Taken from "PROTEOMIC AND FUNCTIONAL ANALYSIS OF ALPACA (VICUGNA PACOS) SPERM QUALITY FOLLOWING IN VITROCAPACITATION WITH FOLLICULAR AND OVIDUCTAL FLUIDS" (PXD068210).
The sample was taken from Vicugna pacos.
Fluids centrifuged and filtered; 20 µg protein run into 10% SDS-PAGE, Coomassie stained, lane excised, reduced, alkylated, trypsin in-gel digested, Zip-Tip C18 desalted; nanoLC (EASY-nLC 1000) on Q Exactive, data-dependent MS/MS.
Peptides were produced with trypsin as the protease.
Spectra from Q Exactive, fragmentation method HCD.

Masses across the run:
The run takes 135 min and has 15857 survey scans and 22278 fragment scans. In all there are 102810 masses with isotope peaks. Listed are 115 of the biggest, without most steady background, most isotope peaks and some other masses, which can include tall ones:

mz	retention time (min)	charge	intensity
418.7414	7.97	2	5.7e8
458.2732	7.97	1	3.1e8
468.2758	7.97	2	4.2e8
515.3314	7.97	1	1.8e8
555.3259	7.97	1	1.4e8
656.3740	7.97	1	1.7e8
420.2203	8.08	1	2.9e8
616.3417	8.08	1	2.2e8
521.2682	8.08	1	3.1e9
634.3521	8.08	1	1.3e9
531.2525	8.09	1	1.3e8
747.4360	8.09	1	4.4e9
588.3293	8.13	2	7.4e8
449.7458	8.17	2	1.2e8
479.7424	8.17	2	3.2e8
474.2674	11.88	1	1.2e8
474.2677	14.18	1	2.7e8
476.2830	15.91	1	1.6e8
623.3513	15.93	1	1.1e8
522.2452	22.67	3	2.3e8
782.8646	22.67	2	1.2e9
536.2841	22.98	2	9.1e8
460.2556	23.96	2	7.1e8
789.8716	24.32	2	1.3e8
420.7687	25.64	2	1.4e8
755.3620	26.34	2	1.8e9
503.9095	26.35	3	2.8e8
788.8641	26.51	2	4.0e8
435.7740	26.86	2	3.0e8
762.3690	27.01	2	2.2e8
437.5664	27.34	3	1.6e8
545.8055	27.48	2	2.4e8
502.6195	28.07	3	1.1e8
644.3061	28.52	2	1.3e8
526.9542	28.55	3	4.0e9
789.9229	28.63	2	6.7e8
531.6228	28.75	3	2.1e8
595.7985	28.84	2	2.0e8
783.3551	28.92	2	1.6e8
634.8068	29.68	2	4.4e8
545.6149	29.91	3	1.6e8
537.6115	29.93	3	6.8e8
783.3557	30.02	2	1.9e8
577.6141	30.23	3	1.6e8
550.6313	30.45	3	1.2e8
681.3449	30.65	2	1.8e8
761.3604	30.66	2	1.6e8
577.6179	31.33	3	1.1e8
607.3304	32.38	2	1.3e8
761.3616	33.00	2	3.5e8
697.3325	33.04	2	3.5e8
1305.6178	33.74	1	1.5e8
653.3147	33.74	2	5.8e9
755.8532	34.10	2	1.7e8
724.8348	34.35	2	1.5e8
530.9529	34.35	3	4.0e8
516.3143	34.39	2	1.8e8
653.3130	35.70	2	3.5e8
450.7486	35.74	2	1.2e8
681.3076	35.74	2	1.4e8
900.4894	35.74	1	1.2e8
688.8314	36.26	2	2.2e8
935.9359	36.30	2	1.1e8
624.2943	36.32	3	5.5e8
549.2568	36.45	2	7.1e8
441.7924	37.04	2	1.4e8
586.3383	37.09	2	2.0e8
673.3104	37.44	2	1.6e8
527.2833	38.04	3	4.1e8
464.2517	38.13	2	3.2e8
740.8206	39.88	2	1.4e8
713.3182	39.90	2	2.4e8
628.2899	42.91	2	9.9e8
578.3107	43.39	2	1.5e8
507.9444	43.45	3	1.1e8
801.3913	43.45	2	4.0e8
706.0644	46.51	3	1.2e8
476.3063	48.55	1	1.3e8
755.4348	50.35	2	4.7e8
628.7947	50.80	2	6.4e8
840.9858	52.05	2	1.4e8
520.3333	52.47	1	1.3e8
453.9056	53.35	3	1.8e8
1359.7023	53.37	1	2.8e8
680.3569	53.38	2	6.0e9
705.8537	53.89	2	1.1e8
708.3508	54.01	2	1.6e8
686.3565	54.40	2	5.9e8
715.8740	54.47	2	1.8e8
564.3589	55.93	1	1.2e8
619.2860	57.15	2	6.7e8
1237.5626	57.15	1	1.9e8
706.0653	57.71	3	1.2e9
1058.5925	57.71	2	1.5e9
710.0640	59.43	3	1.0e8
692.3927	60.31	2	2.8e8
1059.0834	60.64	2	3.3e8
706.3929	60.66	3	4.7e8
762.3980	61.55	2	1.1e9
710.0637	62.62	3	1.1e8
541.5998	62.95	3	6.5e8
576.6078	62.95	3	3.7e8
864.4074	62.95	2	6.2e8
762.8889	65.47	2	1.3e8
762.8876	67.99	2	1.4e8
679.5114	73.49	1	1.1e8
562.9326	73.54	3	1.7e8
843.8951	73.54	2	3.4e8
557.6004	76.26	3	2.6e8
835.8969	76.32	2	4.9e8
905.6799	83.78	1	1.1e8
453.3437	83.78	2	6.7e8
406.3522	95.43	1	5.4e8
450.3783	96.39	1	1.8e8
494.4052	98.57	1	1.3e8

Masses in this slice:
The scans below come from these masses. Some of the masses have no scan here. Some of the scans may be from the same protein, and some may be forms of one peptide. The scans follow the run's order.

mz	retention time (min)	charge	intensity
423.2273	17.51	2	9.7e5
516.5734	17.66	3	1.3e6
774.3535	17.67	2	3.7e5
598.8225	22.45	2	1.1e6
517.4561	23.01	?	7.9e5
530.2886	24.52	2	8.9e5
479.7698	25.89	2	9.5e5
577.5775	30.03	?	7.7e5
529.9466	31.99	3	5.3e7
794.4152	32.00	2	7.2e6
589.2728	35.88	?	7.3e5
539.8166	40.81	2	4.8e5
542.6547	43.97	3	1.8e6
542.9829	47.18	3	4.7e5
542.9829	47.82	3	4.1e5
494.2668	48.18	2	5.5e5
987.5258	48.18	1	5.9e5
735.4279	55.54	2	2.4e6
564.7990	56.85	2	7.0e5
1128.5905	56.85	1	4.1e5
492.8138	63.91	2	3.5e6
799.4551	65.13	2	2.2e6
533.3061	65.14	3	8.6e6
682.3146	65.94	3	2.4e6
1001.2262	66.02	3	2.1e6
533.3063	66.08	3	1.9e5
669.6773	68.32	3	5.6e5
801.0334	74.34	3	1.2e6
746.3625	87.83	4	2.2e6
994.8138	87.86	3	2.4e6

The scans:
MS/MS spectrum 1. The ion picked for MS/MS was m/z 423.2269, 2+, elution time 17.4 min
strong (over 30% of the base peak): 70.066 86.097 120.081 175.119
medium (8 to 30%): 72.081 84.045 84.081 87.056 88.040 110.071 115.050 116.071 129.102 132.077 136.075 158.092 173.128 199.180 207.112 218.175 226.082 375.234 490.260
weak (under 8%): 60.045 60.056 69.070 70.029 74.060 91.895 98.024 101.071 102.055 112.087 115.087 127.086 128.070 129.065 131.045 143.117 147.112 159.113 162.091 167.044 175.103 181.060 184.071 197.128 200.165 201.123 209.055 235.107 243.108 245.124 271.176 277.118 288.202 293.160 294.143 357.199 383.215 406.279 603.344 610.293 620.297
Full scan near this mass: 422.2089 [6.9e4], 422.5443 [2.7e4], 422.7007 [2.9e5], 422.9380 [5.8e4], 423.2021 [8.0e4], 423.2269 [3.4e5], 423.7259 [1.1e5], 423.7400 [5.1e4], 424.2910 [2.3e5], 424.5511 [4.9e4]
Rank 1: NQIDSIR
How sure: high, 98%
Other candidates: none close
Peaks accounted for: 60.045 -> immonium S, 84.045 -> immonium Q-NH3, 86.097 -> immonium L/I, 87.056 -> a1, 88.040 -> immonium D, 101.071 -> immonium Q, 112.087 -> immonium R-NH3, 158.092 -> y1-NH3, 175.119 -> y1, 226.082 -> b2-NH3, 243.108 -> b2, 271.176 -> y2-NH3, 288.202 -> y2, 357.199 -> y6-H2O++, 375.234 -> y3, 490.260 -> y4, 603.344 -> y5

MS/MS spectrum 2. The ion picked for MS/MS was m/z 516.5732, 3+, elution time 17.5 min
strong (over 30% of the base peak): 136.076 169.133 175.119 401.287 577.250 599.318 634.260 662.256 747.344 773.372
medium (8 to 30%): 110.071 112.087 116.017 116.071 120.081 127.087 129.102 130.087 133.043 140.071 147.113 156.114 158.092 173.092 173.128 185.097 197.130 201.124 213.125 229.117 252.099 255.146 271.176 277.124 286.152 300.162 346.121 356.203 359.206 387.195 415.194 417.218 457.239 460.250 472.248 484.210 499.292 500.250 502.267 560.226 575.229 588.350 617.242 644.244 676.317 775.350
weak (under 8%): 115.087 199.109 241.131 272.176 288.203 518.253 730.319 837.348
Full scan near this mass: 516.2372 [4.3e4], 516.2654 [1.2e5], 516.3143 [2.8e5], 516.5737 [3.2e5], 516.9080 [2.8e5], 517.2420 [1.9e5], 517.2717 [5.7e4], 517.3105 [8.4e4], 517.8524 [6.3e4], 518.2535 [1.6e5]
Rank 1: REEC(cam)SIPVC(cam)GQGR
How sure: high, 99%
Other candidates: none close
Peaks accounted for: 112.087 -> immonium R-NH3, 133.043 -> immonium C(cam), 158.092 -> y1-NH3, 175.119 -> y1, 286.152 -> b2, 387.195 -> y7++, 415.194 -> b3, 417.218 -> y4, 560.226 -> y5-NH3, 575.229 -> b4, 577.250 -> y5, 634.260 -> a5, 644.244 -> b5-H2O, 662.256 -> b5, 676.317 -> y6, 747.344 -> a6, 773.372 -> y7, 775.350 -> b6

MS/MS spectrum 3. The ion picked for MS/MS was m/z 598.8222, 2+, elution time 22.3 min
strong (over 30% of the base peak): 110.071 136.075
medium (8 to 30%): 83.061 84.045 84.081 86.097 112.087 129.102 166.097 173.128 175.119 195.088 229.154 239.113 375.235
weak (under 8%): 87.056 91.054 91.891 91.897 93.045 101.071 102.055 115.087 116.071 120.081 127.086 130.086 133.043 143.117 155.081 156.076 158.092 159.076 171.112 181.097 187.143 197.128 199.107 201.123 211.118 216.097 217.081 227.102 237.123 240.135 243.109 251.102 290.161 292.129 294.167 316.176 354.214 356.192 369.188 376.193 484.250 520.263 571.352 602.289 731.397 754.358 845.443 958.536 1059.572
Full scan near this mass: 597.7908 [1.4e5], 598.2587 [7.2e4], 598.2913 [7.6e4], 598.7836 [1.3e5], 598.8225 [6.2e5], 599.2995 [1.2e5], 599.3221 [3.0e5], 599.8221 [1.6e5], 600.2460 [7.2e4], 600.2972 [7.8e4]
Rank 1: HTLNQIDSIR
How sure: high, 99%
Other candidates: none close
Peaks accounted for: 84.045 -> immonium Q-NH3, 86.097 -> immonium L/I, 87.056 -> immonium N, 101.071 -> immonium Q, 110.071 -> immonium H, 112.087 -> immonium R-NH3, 158.092 -> y1-NH3, 173.128 -> int(SI-CO), 175.119 -> y1, 201.123 -> int(SI), 211.118 -> a2, 239.113 -> b2, 243.109 -> int(NQ), 356.192 -> int(LNQ), 375.235 -> y3, 731.397 -> y6, 845.443 -> y7, 958.536 -> y8, 1059.572 -> y9

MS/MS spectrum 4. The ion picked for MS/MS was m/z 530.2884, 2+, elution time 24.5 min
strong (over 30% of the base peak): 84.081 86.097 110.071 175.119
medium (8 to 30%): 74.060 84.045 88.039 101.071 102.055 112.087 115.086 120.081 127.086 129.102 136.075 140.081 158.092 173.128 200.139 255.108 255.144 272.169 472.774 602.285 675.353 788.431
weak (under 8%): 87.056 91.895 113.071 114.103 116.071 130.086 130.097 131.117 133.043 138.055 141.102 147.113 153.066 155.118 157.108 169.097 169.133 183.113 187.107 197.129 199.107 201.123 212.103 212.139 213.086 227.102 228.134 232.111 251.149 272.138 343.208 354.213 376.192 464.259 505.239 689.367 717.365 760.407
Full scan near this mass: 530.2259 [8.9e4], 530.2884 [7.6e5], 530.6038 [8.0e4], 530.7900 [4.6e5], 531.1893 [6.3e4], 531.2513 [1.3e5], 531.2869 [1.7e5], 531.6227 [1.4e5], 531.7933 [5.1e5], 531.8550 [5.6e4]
Rank 1: DRLGFQAPR
How sure: high, 99%
Other candidates: none close
Peaks accounted for: 84.045 -> immonium Q-NH3, 86.097 -> immonium L/I, 88.039 -> a1, 101.071 -> immonium Q, 112.087 -> immonium R-NH3, 120.081 -> immonium F, 141.102 -> int(AP-CO), 157.108 -> y1-H2O, 158.092 -> y1-NH3, 169.097 -> int(AP), 175.119 -> y1, 255.108 -> b2-NH3, 255.144 -> y2-NH3, 272.138 -> b2, 272.169 -> y2, 343.208 -> y3, 464.259 -> y8-NH3++, 472.774 -> y8++, 675.353 -> y6, 689.367 -> a6, 717.365 -> b6, 788.431 -> y7

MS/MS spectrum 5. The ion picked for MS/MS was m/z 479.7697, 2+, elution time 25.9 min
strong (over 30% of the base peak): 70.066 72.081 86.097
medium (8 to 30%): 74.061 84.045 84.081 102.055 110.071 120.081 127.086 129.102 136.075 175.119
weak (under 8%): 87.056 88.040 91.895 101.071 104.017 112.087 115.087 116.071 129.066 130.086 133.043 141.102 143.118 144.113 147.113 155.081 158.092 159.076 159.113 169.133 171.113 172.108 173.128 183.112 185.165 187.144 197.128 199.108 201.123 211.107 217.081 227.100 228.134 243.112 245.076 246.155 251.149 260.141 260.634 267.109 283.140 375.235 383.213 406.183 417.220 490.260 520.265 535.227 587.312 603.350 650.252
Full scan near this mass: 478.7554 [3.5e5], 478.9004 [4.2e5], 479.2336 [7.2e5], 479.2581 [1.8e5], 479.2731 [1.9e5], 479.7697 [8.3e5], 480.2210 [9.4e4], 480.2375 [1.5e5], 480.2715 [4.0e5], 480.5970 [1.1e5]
Compared with scan 1, this peptide measures about 113.09 Da heavier. Recurring here: scan 1's y1, y3, y4 and y5.
Rank 1: LNQIDSIR
How sure: medium, 65%
Other candidates: none close
Peaks accounted for: 84.045 -> immonium Q-NH3, 86.097 -> immonium L/I, 87.056 -> immonium N, 88.040 -> immonium D, 101.071 -> immonium Q, 112.087 -> immonium R-NH3, 158.092 -> y1-NH3, 175.119 -> y1, 211.107 -> b2-NH3, 228.134 -> b2, 375.235 -> y3, 490.260 -> y4, 603.350 -> y5

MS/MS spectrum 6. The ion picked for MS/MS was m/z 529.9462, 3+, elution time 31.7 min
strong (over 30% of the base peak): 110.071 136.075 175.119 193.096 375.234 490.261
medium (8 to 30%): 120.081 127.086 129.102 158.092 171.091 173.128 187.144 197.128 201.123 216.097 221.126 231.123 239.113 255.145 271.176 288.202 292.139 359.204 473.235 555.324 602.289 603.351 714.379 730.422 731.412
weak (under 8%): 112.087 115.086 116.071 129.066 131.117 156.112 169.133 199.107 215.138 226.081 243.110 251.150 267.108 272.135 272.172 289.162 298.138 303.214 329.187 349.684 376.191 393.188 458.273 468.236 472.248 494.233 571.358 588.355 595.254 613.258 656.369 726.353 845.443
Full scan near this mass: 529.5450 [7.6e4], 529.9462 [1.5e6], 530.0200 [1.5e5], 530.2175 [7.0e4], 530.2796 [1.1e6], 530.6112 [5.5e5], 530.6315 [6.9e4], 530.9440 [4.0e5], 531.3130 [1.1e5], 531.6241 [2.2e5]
Against scan 3, the neutral mass is about 391.19 Da heavier. Shared peaks include that scan's y1, y3 and y7.
Rank 1: GYK(carb)HTLNQIDSIR
How sure: medium, 80%
Other candidates: none close
Peaks accounted for: 110.071 -> immonium H, 112.087 -> immonium R-NH3, 136.075 -> immonium Y, 158.092 -> y1-NH3, 173.128 -> int(SI-CO), 175.119 -> y1, 187.144 -> int(TL-CO), 193.096 -> a2, 197.128 -> int(TL-H2O), 201.123 -> int(SI), 215.138 -> int(TL), 239.113 -> int(HT), 243.110 -> int(NQ), 271.176 -> y2-NH3, 288.202 -> y2, 375.234 -> y3, 472.248 -> y4-H2O, 473.235 -> y4-NH3, 490.261 -> y4, 714.379 -> y6-NH3, 726.353 -> b6-NH3, 845.443 -> y7

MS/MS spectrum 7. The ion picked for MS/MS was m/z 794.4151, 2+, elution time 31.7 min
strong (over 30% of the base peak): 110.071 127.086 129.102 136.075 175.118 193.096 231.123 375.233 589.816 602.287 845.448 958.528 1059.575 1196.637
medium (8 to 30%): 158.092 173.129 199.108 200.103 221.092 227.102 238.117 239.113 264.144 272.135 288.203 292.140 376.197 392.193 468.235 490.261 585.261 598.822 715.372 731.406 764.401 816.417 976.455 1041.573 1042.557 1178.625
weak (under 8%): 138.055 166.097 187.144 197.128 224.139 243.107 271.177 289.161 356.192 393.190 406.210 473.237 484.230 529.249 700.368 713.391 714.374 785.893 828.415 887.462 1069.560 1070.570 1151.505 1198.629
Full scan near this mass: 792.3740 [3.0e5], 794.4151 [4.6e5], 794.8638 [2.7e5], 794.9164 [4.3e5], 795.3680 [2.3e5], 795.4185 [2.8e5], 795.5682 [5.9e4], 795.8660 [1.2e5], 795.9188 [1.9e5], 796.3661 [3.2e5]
Against scan 3, the neutral mass is about 391.19 Da heavier. Recurring here: scan 3's y1, y3, y6, y7, y8 and y9.
Rank 1: GYK(carb)HTLNQIDSIR
How sure: medium, 80%
Other candidates: (carb)-GYKHTLNQIDSIR, very low, 5%
Localization is not certain.
Peaks accounted for (top candidate): 110.071 -> immonium H, 136.075 -> immonium Y, 158.092 -> y1-NH3, 175.118 -> y1, 193.096 -> a2, 221.092 -> b2, 239.113 -> int(HT), 243.107 -> int(NQ), 271.177 -> y2-NH3, 288.203 -> y2, 356.192 -> int(LNQ), 375.233 -> y3, 392.193 -> b3, 473.237 -> y4-NH3, 490.261 -> y4, 529.249 -> b4, 589.816 -> y10-H2O++, 598.822 -> y10++, 713.391 -> y6-H2O, 714.374 -> y6-NH3, 731.406 -> y6, 785.893 -> p-NH3++, 828.415 -> y7-NH3, 845.448 -> y7, 958.528 -> y8, 1041.573 -> y9-H2O, 1042.557 -> y9-NH3, 1059.575 -> y9, 1178.625 -> y10-H2O, 1196.637 -> y10

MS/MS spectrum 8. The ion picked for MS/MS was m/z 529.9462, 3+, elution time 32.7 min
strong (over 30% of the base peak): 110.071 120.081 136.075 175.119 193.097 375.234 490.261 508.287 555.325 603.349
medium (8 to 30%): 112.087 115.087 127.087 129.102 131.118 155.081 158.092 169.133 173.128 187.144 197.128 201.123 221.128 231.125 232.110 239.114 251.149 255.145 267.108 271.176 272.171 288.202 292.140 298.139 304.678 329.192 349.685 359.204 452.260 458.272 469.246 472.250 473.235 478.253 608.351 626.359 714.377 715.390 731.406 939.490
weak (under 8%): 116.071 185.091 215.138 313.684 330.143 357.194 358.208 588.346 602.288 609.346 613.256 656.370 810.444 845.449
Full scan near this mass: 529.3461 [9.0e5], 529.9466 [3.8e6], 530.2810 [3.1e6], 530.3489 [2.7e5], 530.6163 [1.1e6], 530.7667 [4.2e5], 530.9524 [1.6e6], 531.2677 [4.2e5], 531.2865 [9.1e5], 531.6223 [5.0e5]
Against scan 3, the neutral mass is about 391.19 Da heavier. Shared peaks include that scan's y1, y3, y6 and y7.
Rank 1: GYK(carb)HTLNQIDSIR
How sure: fairly high, 85%
Other candidates: none close
Peaks accounted for: 110.071 -> immonium H, 112.087 -> immonium R-NH3, 136.075 -> immonium Y, 158.092 -> y1-NH3, 173.128 -> int(SI-CO), 175.119 -> y1, 187.144 -> int(TL-CO), 193.097 -> a2, 197.128 -> int(TL-H2O), 201.123 -> int(SI), 215.138 -> int(TL), 239.114 -> int(HT), 271.176 -> y2-NH3, 288.202 -> y2, 358.208 -> y3-NH3, 375.234 -> y3, 472.250 -> y4-H2O, 473.235 -> y4-NH3, 490.261 -> y4, 603.349 -> y5, 714.377 -> y6-NH3, 731.406 -> y6, 845.449 -> y7

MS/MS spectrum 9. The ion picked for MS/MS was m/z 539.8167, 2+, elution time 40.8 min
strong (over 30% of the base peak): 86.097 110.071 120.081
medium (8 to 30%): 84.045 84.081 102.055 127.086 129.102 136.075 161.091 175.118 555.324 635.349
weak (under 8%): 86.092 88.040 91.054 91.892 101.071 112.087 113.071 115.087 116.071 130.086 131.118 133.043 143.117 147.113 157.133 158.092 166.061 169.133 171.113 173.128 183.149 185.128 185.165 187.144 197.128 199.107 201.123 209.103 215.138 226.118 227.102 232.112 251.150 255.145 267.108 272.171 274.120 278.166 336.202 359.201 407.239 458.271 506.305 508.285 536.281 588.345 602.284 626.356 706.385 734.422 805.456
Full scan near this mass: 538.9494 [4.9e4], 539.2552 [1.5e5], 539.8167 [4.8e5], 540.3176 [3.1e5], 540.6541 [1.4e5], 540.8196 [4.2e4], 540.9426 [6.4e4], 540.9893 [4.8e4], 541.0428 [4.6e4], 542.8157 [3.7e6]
Rank 1: VVHAVEVALAA
How sure: fairly high, 85%
Other candidates: none close
Peaks accounted for: 84.045 -> immonium E-H2O, 86.097 -> immonium L/I, 102.055 -> immonium E, 110.071 -> immonium H, 161.091 -> y2, 336.202 -> b3, 407.239 -> b4, 506.305 -> b5, 635.349 -> b6, 734.422 -> b7, 805.456 -> b8

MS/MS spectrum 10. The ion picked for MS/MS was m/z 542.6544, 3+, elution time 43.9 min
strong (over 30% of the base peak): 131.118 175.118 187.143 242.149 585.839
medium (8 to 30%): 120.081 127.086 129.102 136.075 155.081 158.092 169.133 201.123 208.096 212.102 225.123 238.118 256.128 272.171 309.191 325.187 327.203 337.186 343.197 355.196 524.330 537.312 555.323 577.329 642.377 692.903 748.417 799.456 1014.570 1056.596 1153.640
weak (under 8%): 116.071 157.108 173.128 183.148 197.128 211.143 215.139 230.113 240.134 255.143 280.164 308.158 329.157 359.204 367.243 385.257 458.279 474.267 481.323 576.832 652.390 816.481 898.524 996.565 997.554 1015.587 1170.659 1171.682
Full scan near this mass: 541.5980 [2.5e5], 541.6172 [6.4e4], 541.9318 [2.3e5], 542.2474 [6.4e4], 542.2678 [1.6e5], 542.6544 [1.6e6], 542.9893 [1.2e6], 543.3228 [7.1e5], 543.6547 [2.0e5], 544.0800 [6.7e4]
Rank 1: LQTLPGTVFQPLRR
How sure: high, 99%
Other candidates: none close
Peaks accounted for: 120.081 -> immonium F, 127.086 -> int(PG-CO), 155.081 -> int(PG), 157.108 -> y1-H2O, 158.092 -> y1-NH3, 173.128 -> int(TV-CO), 175.118 -> y1, 183.148 -> int(LP-CO), 187.143 -> int(TL-CO), 197.128 -> int(TL-H2O), 201.123 -> int(TV), 211.143 -> int(LP), 212.102 -> int(QT-H2O), 215.139 -> int(TL), 225.123 -> b2-NH3, 230.113 -> int(QT), 238.118 -> int(PGT-H2O), 242.149 -> b2, 256.128 -> int(PGT), 325.187 -> b3-H2O, 343.197 -> b3, 355.196 -> int(PGTV), 367.243 -> int(PLR), 458.279 -> y7++, 524.330 -> y4-NH3, 537.312 -> y9++, 576.832 -> y10-H2O++, 577.329 -> y10-NH3++, 585.839 -> y10++, 642.377 -> y11++, 652.390 -> y5-NH3, 692.903 -> y12++, 748.417 -> y13-NH3++, 799.456 -> y6-NH3, 816.481 -> y6, 898.524 -> y7-NH3, 1056.596 -> y9-NH3, 1153.640 -> y10-NH3

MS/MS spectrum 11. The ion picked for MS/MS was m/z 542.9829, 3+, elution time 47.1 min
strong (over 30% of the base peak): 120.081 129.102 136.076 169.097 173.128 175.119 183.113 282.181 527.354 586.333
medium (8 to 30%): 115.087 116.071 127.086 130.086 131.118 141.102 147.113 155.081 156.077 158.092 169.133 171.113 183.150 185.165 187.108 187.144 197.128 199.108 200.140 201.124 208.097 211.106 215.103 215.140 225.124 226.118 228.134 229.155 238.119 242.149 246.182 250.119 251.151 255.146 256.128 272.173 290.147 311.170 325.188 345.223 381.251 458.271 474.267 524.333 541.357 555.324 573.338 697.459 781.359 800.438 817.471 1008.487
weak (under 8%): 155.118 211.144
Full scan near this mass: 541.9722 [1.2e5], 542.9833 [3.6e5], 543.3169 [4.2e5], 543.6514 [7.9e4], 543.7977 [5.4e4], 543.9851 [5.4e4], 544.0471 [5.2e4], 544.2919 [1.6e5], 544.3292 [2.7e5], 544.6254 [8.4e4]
Against scan 10, the neutral mass is about 0.99 Da heavier. Shared peaks include that scan's b2 and y1. Shifted by that mass, divided by the ion's charge: that scan's y6 to 817.471, y10++ to 586.333.
Rank 1: LQTLPGTVFQ(deam)PLRR
How sure: medium, 80%
Other candidates: none close
Peaks accounted for: 120.081 -> immonium F, 158.092 -> y1-NH3, 175.119 -> y1, 225.124 -> b2-NH3, 238.119 -> int(PGT-H2O), 242.149 -> b2, 256.128 -> int(PGT), 325.188 -> b3-H2O, 524.333 -> y4-NH3, 541.357 -> y4, 586.333 -> y10++, 800.438 -> y6-NH3, 817.471 -> y6

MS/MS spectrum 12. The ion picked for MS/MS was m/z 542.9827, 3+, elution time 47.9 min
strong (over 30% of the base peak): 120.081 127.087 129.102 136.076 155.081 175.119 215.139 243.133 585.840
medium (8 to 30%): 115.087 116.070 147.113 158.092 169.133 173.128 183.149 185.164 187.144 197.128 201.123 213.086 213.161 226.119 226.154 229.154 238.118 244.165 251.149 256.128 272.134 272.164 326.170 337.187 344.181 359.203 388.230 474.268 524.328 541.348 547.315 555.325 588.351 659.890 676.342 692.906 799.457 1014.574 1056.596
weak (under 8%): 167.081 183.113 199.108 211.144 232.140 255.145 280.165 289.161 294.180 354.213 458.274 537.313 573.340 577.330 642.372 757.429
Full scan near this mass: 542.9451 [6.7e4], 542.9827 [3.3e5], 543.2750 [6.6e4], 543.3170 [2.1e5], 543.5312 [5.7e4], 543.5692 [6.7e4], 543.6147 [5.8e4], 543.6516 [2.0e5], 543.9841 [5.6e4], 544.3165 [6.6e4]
Relative to scan 10, the neutral mass is about 0.98 Da heavier. The peaks in common include that scan's y1, y9++, y10++ and y12++. Moved by the same mass: that scan's b2 to 243.133, b3 to 344.181.
Rank 1: LQ(deam)TLPGTVFQPLRR
How sure: high, 99%
Other candidates: none close
Peaks accounted for: 120.081 -> immonium F, 158.092 -> y1-NH3, 175.119 -> y1, 215.139 -> a2, 238.118 -> int(PGT-H2O), 243.133 -> b2, 256.128 -> int(PGT), 326.170 -> b3-H2O, 344.181 -> b3, 524.328 -> y4-NH3, 537.313 -> y9++, 577.330 -> y10-NH3++, 585.840 -> y10++, 692.906 -> y12++, 757.429 -> y13++, 799.457 -> y6-NH3, 1056.596 -> y9-NH3

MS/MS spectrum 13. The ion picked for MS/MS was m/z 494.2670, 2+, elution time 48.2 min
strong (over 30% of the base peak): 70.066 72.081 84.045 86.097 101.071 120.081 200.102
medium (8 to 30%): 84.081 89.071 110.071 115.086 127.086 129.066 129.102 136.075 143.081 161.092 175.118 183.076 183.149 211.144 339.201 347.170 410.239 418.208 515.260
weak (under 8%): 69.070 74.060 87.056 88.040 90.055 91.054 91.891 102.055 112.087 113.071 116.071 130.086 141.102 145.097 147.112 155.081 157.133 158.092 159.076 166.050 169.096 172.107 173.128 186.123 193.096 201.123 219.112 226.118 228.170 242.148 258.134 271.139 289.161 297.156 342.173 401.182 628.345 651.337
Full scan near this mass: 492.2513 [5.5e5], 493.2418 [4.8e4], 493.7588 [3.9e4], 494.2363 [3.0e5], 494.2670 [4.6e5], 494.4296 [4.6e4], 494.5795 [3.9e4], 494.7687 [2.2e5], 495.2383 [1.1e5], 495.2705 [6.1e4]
Rank 1: AQFAPLQAAA
How sure: high, 99%
Other candidates: none close
Peaks accounted for: 70.066 -> immonium P, 84.045 -> immonium Q-NH3, 86.097 -> immonium L/I, 90.055 -> y1, 101.071 -> immonium Q, 120.081 -> immonium F, 143.081 -> y2-H2O, 161.092 -> y2, 172.107 -> a2, 183.076 -> b2-NH3, 200.102 -> b2, 271.139 -> int(QAA), 339.201 -> int(PLQ), 347.170 -> b3, 401.182 -> b4-NH3, 410.239 -> int(APLQ), 418.208 -> b4, 515.260 -> b5, 628.345 -> b6

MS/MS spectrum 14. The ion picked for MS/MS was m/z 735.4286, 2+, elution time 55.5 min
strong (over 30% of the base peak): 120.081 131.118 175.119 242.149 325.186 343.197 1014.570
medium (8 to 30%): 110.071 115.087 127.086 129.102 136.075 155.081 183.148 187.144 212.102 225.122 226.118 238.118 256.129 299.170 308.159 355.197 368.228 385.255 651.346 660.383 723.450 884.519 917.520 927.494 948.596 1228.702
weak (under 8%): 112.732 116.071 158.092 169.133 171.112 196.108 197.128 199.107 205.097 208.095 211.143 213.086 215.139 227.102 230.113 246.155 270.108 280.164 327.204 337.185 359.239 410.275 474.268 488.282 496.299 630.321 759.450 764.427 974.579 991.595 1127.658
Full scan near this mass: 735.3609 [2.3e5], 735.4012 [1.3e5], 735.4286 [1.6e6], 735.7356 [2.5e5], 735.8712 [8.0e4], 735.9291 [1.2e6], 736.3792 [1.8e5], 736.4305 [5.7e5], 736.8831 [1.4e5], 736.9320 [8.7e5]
Compared with scan 10, the neutral mass is about 156.10 Da lighter. Recurring here: that scan's b2, b3 and y1. Shifted by that mass: that scan's y6 to 660.383 (y5 here).
Rank 1: LQTLPGTVFQPLR
How sure: high, 99%
Other candidates: none close
Peaks accounted for: 120.081 -> immonium F, 127.086 -> int(PG-CO), 155.081 -> int(PG), 158.092 -> y1-NH3, 175.119 -> y1, 183.148 -> int(LP-CO), 187.144 -> int(TL-CO), 197.128 -> int(TL-H2O), 211.143 -> int(LP), 212.102 -> int(QT-H2O), 215.139 -> int(TL), 225.122 -> b2-NH3, 226.118 -> int(QP), 230.113 -> int(QT), 238.118 -> int(PGT-H2O), 242.149 -> b2, 256.129 -> int(PGT), 325.186 -> b3-H2O, 343.197 -> b3, 355.197 -> int(PGTV), 368.228 -> y3-NH3, 385.255 -> y3, 630.321 -> int(PGTVFQ), 660.383 -> y5, 759.450 -> y6, 917.520 -> y8, 1014.570 -> y9, 1127.658 -> y10, 1228.702 -> y11

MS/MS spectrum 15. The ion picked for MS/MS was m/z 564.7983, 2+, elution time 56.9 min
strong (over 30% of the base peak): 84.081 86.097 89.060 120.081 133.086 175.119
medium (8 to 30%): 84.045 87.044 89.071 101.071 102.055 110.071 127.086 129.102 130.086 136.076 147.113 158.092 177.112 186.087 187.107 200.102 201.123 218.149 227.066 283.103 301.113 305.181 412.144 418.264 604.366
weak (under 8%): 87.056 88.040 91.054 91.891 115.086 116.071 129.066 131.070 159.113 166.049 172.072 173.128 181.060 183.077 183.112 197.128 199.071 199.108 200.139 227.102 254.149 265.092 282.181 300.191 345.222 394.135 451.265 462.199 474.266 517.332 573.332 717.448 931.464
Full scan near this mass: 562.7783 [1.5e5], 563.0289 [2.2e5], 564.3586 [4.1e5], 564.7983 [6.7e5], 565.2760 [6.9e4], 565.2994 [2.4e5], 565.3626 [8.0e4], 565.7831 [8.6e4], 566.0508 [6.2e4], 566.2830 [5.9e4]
Rank 1: (pyro)-QDGQLSVLSAK
How sure: high, 99%
Other candidates: none close
Peaks accounted for: 84.045 -> a1, 84.081 -> immonium K-NH3, 86.097 -> immonium L/I, 88.040 -> immonium D, 101.071 -> immonium Q, 129.102 -> y1-H2O, 130.086 -> y1-NH3, 147.113 -> y1, 199.071 -> a2, 200.139 -> y2-H2O, 201.123 -> y2-NH3, 218.149 -> y2, 227.066 -> b2, 282.181 -> int(LSV-H2O), 300.191 -> int(LSV), 301.113 -> int(DGQ), 305.181 -> y3, 394.135 -> b4-H2O, 412.144 -> b4, 418.264 -> y4, 517.332 -> y5, 604.366 -> y6, 717.448 -> y7

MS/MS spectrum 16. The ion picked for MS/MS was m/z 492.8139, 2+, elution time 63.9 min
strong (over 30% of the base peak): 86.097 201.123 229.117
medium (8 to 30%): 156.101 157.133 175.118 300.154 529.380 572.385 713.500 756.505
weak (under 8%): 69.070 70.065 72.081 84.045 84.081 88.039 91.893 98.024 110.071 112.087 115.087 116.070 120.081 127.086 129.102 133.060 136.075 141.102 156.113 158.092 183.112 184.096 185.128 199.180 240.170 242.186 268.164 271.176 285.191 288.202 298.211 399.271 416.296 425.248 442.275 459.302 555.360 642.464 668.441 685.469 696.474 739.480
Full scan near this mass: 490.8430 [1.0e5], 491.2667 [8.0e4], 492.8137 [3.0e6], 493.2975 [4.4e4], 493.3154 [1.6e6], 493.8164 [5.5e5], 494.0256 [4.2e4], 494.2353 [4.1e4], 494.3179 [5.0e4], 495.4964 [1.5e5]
Rank 1: DIALLK(carb)LR
How sure: fairly high, 85%
Other candidates: none close
Peaks accounted for: 86.097 -> immonium L/I, 88.039 -> a1, 112.087 -> immonium R-NH3, 157.133 -> int(IA-CO), 158.092 -> y1-NH3, 175.118 -> y1, 185.128 -> int(IA), 201.123 -> a2, 229.117 -> b2, 271.176 -> y2-NH3, 285.191 -> int(LK(carb)), 288.202 -> y2, 298.211 -> int(IAL), 300.154 -> b3, 442.275 -> y3-NH3, 459.302 -> y3, 555.360 -> y4-NH3, 572.385 -> y4, 668.441 -> y5-NH3, 685.469 -> y5, 739.480 -> y6-NH3, 756.505 -> y6

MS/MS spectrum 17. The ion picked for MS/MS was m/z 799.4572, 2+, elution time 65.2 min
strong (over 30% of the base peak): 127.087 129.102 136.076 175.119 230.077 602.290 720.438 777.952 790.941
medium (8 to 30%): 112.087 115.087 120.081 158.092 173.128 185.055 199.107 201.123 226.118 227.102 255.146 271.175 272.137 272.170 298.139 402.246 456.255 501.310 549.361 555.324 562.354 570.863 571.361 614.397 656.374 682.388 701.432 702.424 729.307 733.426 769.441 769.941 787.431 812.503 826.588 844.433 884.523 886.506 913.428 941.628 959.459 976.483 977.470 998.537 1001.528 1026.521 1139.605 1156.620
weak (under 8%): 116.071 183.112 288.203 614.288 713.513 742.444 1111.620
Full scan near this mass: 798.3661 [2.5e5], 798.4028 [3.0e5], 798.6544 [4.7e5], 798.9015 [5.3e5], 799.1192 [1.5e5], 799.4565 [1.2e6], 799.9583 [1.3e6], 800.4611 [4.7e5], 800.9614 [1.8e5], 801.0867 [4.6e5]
Rank 1: DNLDRDIALLK(carb)LR
How sure: fairly high, 90%
Other candidates: none close
Peaks accounted for: 112.087 -> immonium R-NH3, 158.092 -> y1-NH3, 175.119 -> y1, 230.077 -> b2, 271.175 -> y2-NH3, 288.203 -> y2, 456.255 -> int(RDIA), 562.354 -> y9-NH3++, 570.863 -> y9++, 571.361 -> y9++ isotope, 614.288 -> b5, 733.426 -> y12-NH3++, 790.941 -> p-NH3++, 1026.521 -> b9, 1139.605 -> b10

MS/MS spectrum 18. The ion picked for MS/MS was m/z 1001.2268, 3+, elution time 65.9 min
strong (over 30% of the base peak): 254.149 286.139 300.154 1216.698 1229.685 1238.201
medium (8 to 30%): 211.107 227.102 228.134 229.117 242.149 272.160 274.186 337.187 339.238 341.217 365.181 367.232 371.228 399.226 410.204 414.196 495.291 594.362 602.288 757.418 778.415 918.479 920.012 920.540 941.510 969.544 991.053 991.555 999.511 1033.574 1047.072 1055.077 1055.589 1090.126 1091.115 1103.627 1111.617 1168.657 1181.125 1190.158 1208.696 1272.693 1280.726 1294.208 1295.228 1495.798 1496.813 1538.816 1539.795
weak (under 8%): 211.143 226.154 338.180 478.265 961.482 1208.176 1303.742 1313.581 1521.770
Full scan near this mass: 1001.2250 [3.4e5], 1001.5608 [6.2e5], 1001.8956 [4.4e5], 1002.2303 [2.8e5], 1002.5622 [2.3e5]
Rank 1: IGEVQPGVLQVVNLPIVERPVC(cam)K(carb)ASTR
How sure: very low, 35%
Other candidates: none close
Peaks accounted for: 254.149 -> int(PGV), 272.160 -> a3, 286.139 -> int(GEV), 300.154 -> b3, 341.217 -> int(VLQ), 367.232 -> int(PGVL), 371.228 -> a4, 399.226 -> b4, 414.196 -> int(GEVQ), 495.291 -> int(PGVLQ), 778.415 -> y13++, 941.510 -> y16++, 961.482 -> y8, 991.053 -> y17++, 991.555 -> y17++ isotope, 1055.077 -> y18++, 1111.617 -> y19++, 1190.158 -> b22-H2O++, 1229.685 -> y22-NH3++, 1238.201 -> y22++, 1538.816 -> y13-NH3

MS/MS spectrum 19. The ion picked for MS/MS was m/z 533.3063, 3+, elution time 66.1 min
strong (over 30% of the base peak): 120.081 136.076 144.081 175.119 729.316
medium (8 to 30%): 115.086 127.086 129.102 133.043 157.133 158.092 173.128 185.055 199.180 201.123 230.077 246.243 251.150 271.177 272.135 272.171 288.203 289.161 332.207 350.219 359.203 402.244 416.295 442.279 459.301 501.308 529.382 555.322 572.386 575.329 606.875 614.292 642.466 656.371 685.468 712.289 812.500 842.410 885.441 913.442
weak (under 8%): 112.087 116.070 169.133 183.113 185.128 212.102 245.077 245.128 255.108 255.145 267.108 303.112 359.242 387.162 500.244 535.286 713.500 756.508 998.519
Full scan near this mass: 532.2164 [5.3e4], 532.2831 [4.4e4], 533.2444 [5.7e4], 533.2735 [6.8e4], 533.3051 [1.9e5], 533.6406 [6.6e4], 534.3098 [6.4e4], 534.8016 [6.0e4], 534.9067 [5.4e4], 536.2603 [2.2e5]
The same neutral mass as scan 17, at another charge. Shared peaks include that scan's b2, b5, y1 and y2.
Rank 1: DNLDRDIALLK(carb)LR
How sure: fairly high, 90%
Other candidates: none close
Peaks accounted for: 112.087 -> immonium R-NH3, 158.092 -> y1-NH3, 175.119 -> y1, 230.077 -> b2, 271.177 -> y2-NH3, 288.203 -> y2, 387.162 -> int(DRD), 442.279 -> y3-NH3, 459.301 -> y3, 500.244 -> int(LDRD), 572.386 -> y4, 614.292 -> b5, 685.468 -> y5, 712.289 -> b6-NH3, 729.316 -> b6, 756.508 -> y6, 885.441 -> a8, 913.442 -> b8

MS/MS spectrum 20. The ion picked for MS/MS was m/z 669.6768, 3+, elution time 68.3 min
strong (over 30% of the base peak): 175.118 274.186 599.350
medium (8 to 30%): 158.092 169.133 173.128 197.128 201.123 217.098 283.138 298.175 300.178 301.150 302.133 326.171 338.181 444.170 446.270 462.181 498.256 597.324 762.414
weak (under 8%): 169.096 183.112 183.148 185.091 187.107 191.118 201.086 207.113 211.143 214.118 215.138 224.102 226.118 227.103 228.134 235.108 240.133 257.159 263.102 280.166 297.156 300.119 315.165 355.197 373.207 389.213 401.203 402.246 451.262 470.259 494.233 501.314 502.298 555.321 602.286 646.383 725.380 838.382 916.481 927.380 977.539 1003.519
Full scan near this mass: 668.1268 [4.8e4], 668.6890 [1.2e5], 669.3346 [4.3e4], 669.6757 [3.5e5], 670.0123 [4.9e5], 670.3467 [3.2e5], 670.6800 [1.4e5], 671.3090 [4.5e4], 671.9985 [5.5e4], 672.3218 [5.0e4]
Rank 1: EALGDAQQSVRLDDSFVR selected as M+1
How sure: low, 40%
Other candidates: none close
Peaks accounted for: 158.092 -> y1-NH3, 175.118 -> y1, 201.086 -> b2, 257.159 -> y2-NH3, 274.186 -> y2, 297.156 -> int(QSV-H2O), 315.165 -> int(QSV), 725.380 -> y12++

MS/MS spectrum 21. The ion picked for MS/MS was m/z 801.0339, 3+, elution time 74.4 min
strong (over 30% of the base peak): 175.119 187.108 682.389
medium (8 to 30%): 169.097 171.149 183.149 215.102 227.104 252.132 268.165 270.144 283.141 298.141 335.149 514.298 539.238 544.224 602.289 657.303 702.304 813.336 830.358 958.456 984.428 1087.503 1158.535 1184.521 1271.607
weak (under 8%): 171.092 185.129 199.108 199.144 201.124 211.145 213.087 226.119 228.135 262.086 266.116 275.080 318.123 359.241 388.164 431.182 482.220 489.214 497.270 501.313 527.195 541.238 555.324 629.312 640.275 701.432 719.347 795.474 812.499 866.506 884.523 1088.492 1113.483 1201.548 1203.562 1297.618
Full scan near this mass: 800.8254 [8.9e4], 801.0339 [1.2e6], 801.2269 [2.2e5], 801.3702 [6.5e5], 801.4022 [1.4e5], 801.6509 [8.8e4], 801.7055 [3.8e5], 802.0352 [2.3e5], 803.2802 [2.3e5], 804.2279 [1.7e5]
Rank 1: no peptide assigned

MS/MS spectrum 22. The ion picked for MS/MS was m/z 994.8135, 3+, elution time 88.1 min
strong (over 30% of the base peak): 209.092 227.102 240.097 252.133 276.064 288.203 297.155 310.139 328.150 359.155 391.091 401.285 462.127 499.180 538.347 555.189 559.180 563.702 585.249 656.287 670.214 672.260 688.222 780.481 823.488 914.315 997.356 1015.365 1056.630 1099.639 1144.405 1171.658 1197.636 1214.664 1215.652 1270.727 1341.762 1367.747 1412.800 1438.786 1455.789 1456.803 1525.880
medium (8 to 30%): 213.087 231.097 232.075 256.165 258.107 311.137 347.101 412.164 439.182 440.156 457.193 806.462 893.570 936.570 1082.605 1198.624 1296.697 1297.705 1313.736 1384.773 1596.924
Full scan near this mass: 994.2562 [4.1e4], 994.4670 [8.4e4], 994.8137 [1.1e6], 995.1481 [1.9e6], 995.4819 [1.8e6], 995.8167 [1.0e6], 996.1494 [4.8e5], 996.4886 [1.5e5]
Rank 1: unassigned

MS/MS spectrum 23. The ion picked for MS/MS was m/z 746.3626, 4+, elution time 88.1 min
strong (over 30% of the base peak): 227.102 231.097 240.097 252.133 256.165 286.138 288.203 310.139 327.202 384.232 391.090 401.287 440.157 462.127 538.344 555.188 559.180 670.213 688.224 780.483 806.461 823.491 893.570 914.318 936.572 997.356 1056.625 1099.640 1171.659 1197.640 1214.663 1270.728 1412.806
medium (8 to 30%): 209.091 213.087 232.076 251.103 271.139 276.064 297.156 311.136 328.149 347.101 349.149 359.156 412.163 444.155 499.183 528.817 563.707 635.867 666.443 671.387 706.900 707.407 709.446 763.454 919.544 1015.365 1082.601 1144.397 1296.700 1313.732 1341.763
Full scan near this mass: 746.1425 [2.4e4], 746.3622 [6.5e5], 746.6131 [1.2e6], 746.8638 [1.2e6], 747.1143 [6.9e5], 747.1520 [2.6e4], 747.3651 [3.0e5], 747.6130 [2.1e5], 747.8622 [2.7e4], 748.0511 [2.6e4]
Rank 1: not identified

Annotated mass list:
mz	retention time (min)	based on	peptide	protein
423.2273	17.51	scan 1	NQIDSIR	AHSG
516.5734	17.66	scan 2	REEC(cam)SIPVC(cam)GQGR	Prothrombin (A0A6I9IHW6)
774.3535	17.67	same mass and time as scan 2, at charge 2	REEC(cam)SIPVC(cam)GQGR	Prothrombin (A0A6I9IHW6)
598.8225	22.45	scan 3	HTLNQIDSIR	AHSG
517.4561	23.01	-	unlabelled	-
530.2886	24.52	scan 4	DRLGFQAPR	CPN2
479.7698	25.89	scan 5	LNQIDSIR (uncertain)	AHSG, if the peptide is right
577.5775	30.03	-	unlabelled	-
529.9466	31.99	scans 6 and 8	GYK(carb)HTLNQIDSIR	AHSG
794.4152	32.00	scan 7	GYK(carb)HTLNQIDSIR (site uncertain)	AHSG
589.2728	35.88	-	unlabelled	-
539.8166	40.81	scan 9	VVHAVEVALAA	AHSG
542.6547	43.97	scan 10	LQTLPGTVFQPLRR	CPN2
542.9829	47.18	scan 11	LQTLPGTVFQ(deam)PLRR (uncertain)	CPN2, if the peptide is right
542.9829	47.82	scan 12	LQ(deam)TLPGTVFQPLRR	CPN2
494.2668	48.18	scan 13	AQFAPLQAAA	AHSG
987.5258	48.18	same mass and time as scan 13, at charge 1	AQFAPLQAAA	AHSG
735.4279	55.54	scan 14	LQTLPGTVFQPLR	CPN2
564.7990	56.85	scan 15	(pyro)-QDGQLSVLSAK	AHSG
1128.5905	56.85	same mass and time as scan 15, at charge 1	(pyro)-QDGQLSVLSAK	AHSG
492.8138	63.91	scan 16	DIALLK(carb)LR	Prothrombin (A0A6I9IHW6)
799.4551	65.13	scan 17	DNLDRDIALLK(carb)LR	Prothrombin (A0A6I9IHW6)
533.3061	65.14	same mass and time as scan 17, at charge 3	DNLDRDIALLK(carb)LR	Prothrombin (A0A6I9IHW6)
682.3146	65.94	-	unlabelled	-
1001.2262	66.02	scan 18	IGEVQPGVLQVVNLPIVERPVC(cam)K(carb)ASTR (only a guess)	Prothrombin (A0A6I9IHW6), if the peptide is right
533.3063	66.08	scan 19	DNLDRDIALLK(carb)LR	Prothrombin (A0A6I9IHW6)
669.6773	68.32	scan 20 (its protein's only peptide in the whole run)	EALGDAQQSVRLDDSFVR selected as M+1 (only a guess)	DNAJC7, if the peptide is right (rests on one peptide)
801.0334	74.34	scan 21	unlabelled	-
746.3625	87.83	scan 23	unlabelled	-
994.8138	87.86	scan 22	unlabelled	-

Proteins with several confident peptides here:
- Scans 1, 3, 7, 8, 9, 13 and 15: 6 peptides of Alpha-2-HS-glycoprotein (AHSG, A0A6I9I3Q7). These scans cover residues 55-67, 121-131, 160-170 and 188-197 of its 360 residues. Scans 5 and 6 may belong here too.
- Scans 2, 16, 17 and 19: 3 peptides of Prothrombin (F2, A0A6I9IHW6). These scans cover residues 179-191 and 458-470 of its 623 residues. Scan 18 may belong here too.
- Scans 4, 10, 12 and 14: 3 peptides of Carboxypeptidase N subunit 2 (CPN2, A0ABM5DDR9). These scans cover residues 157-170 and 450-458 of its 547 residues. Scan 11 may belong here too.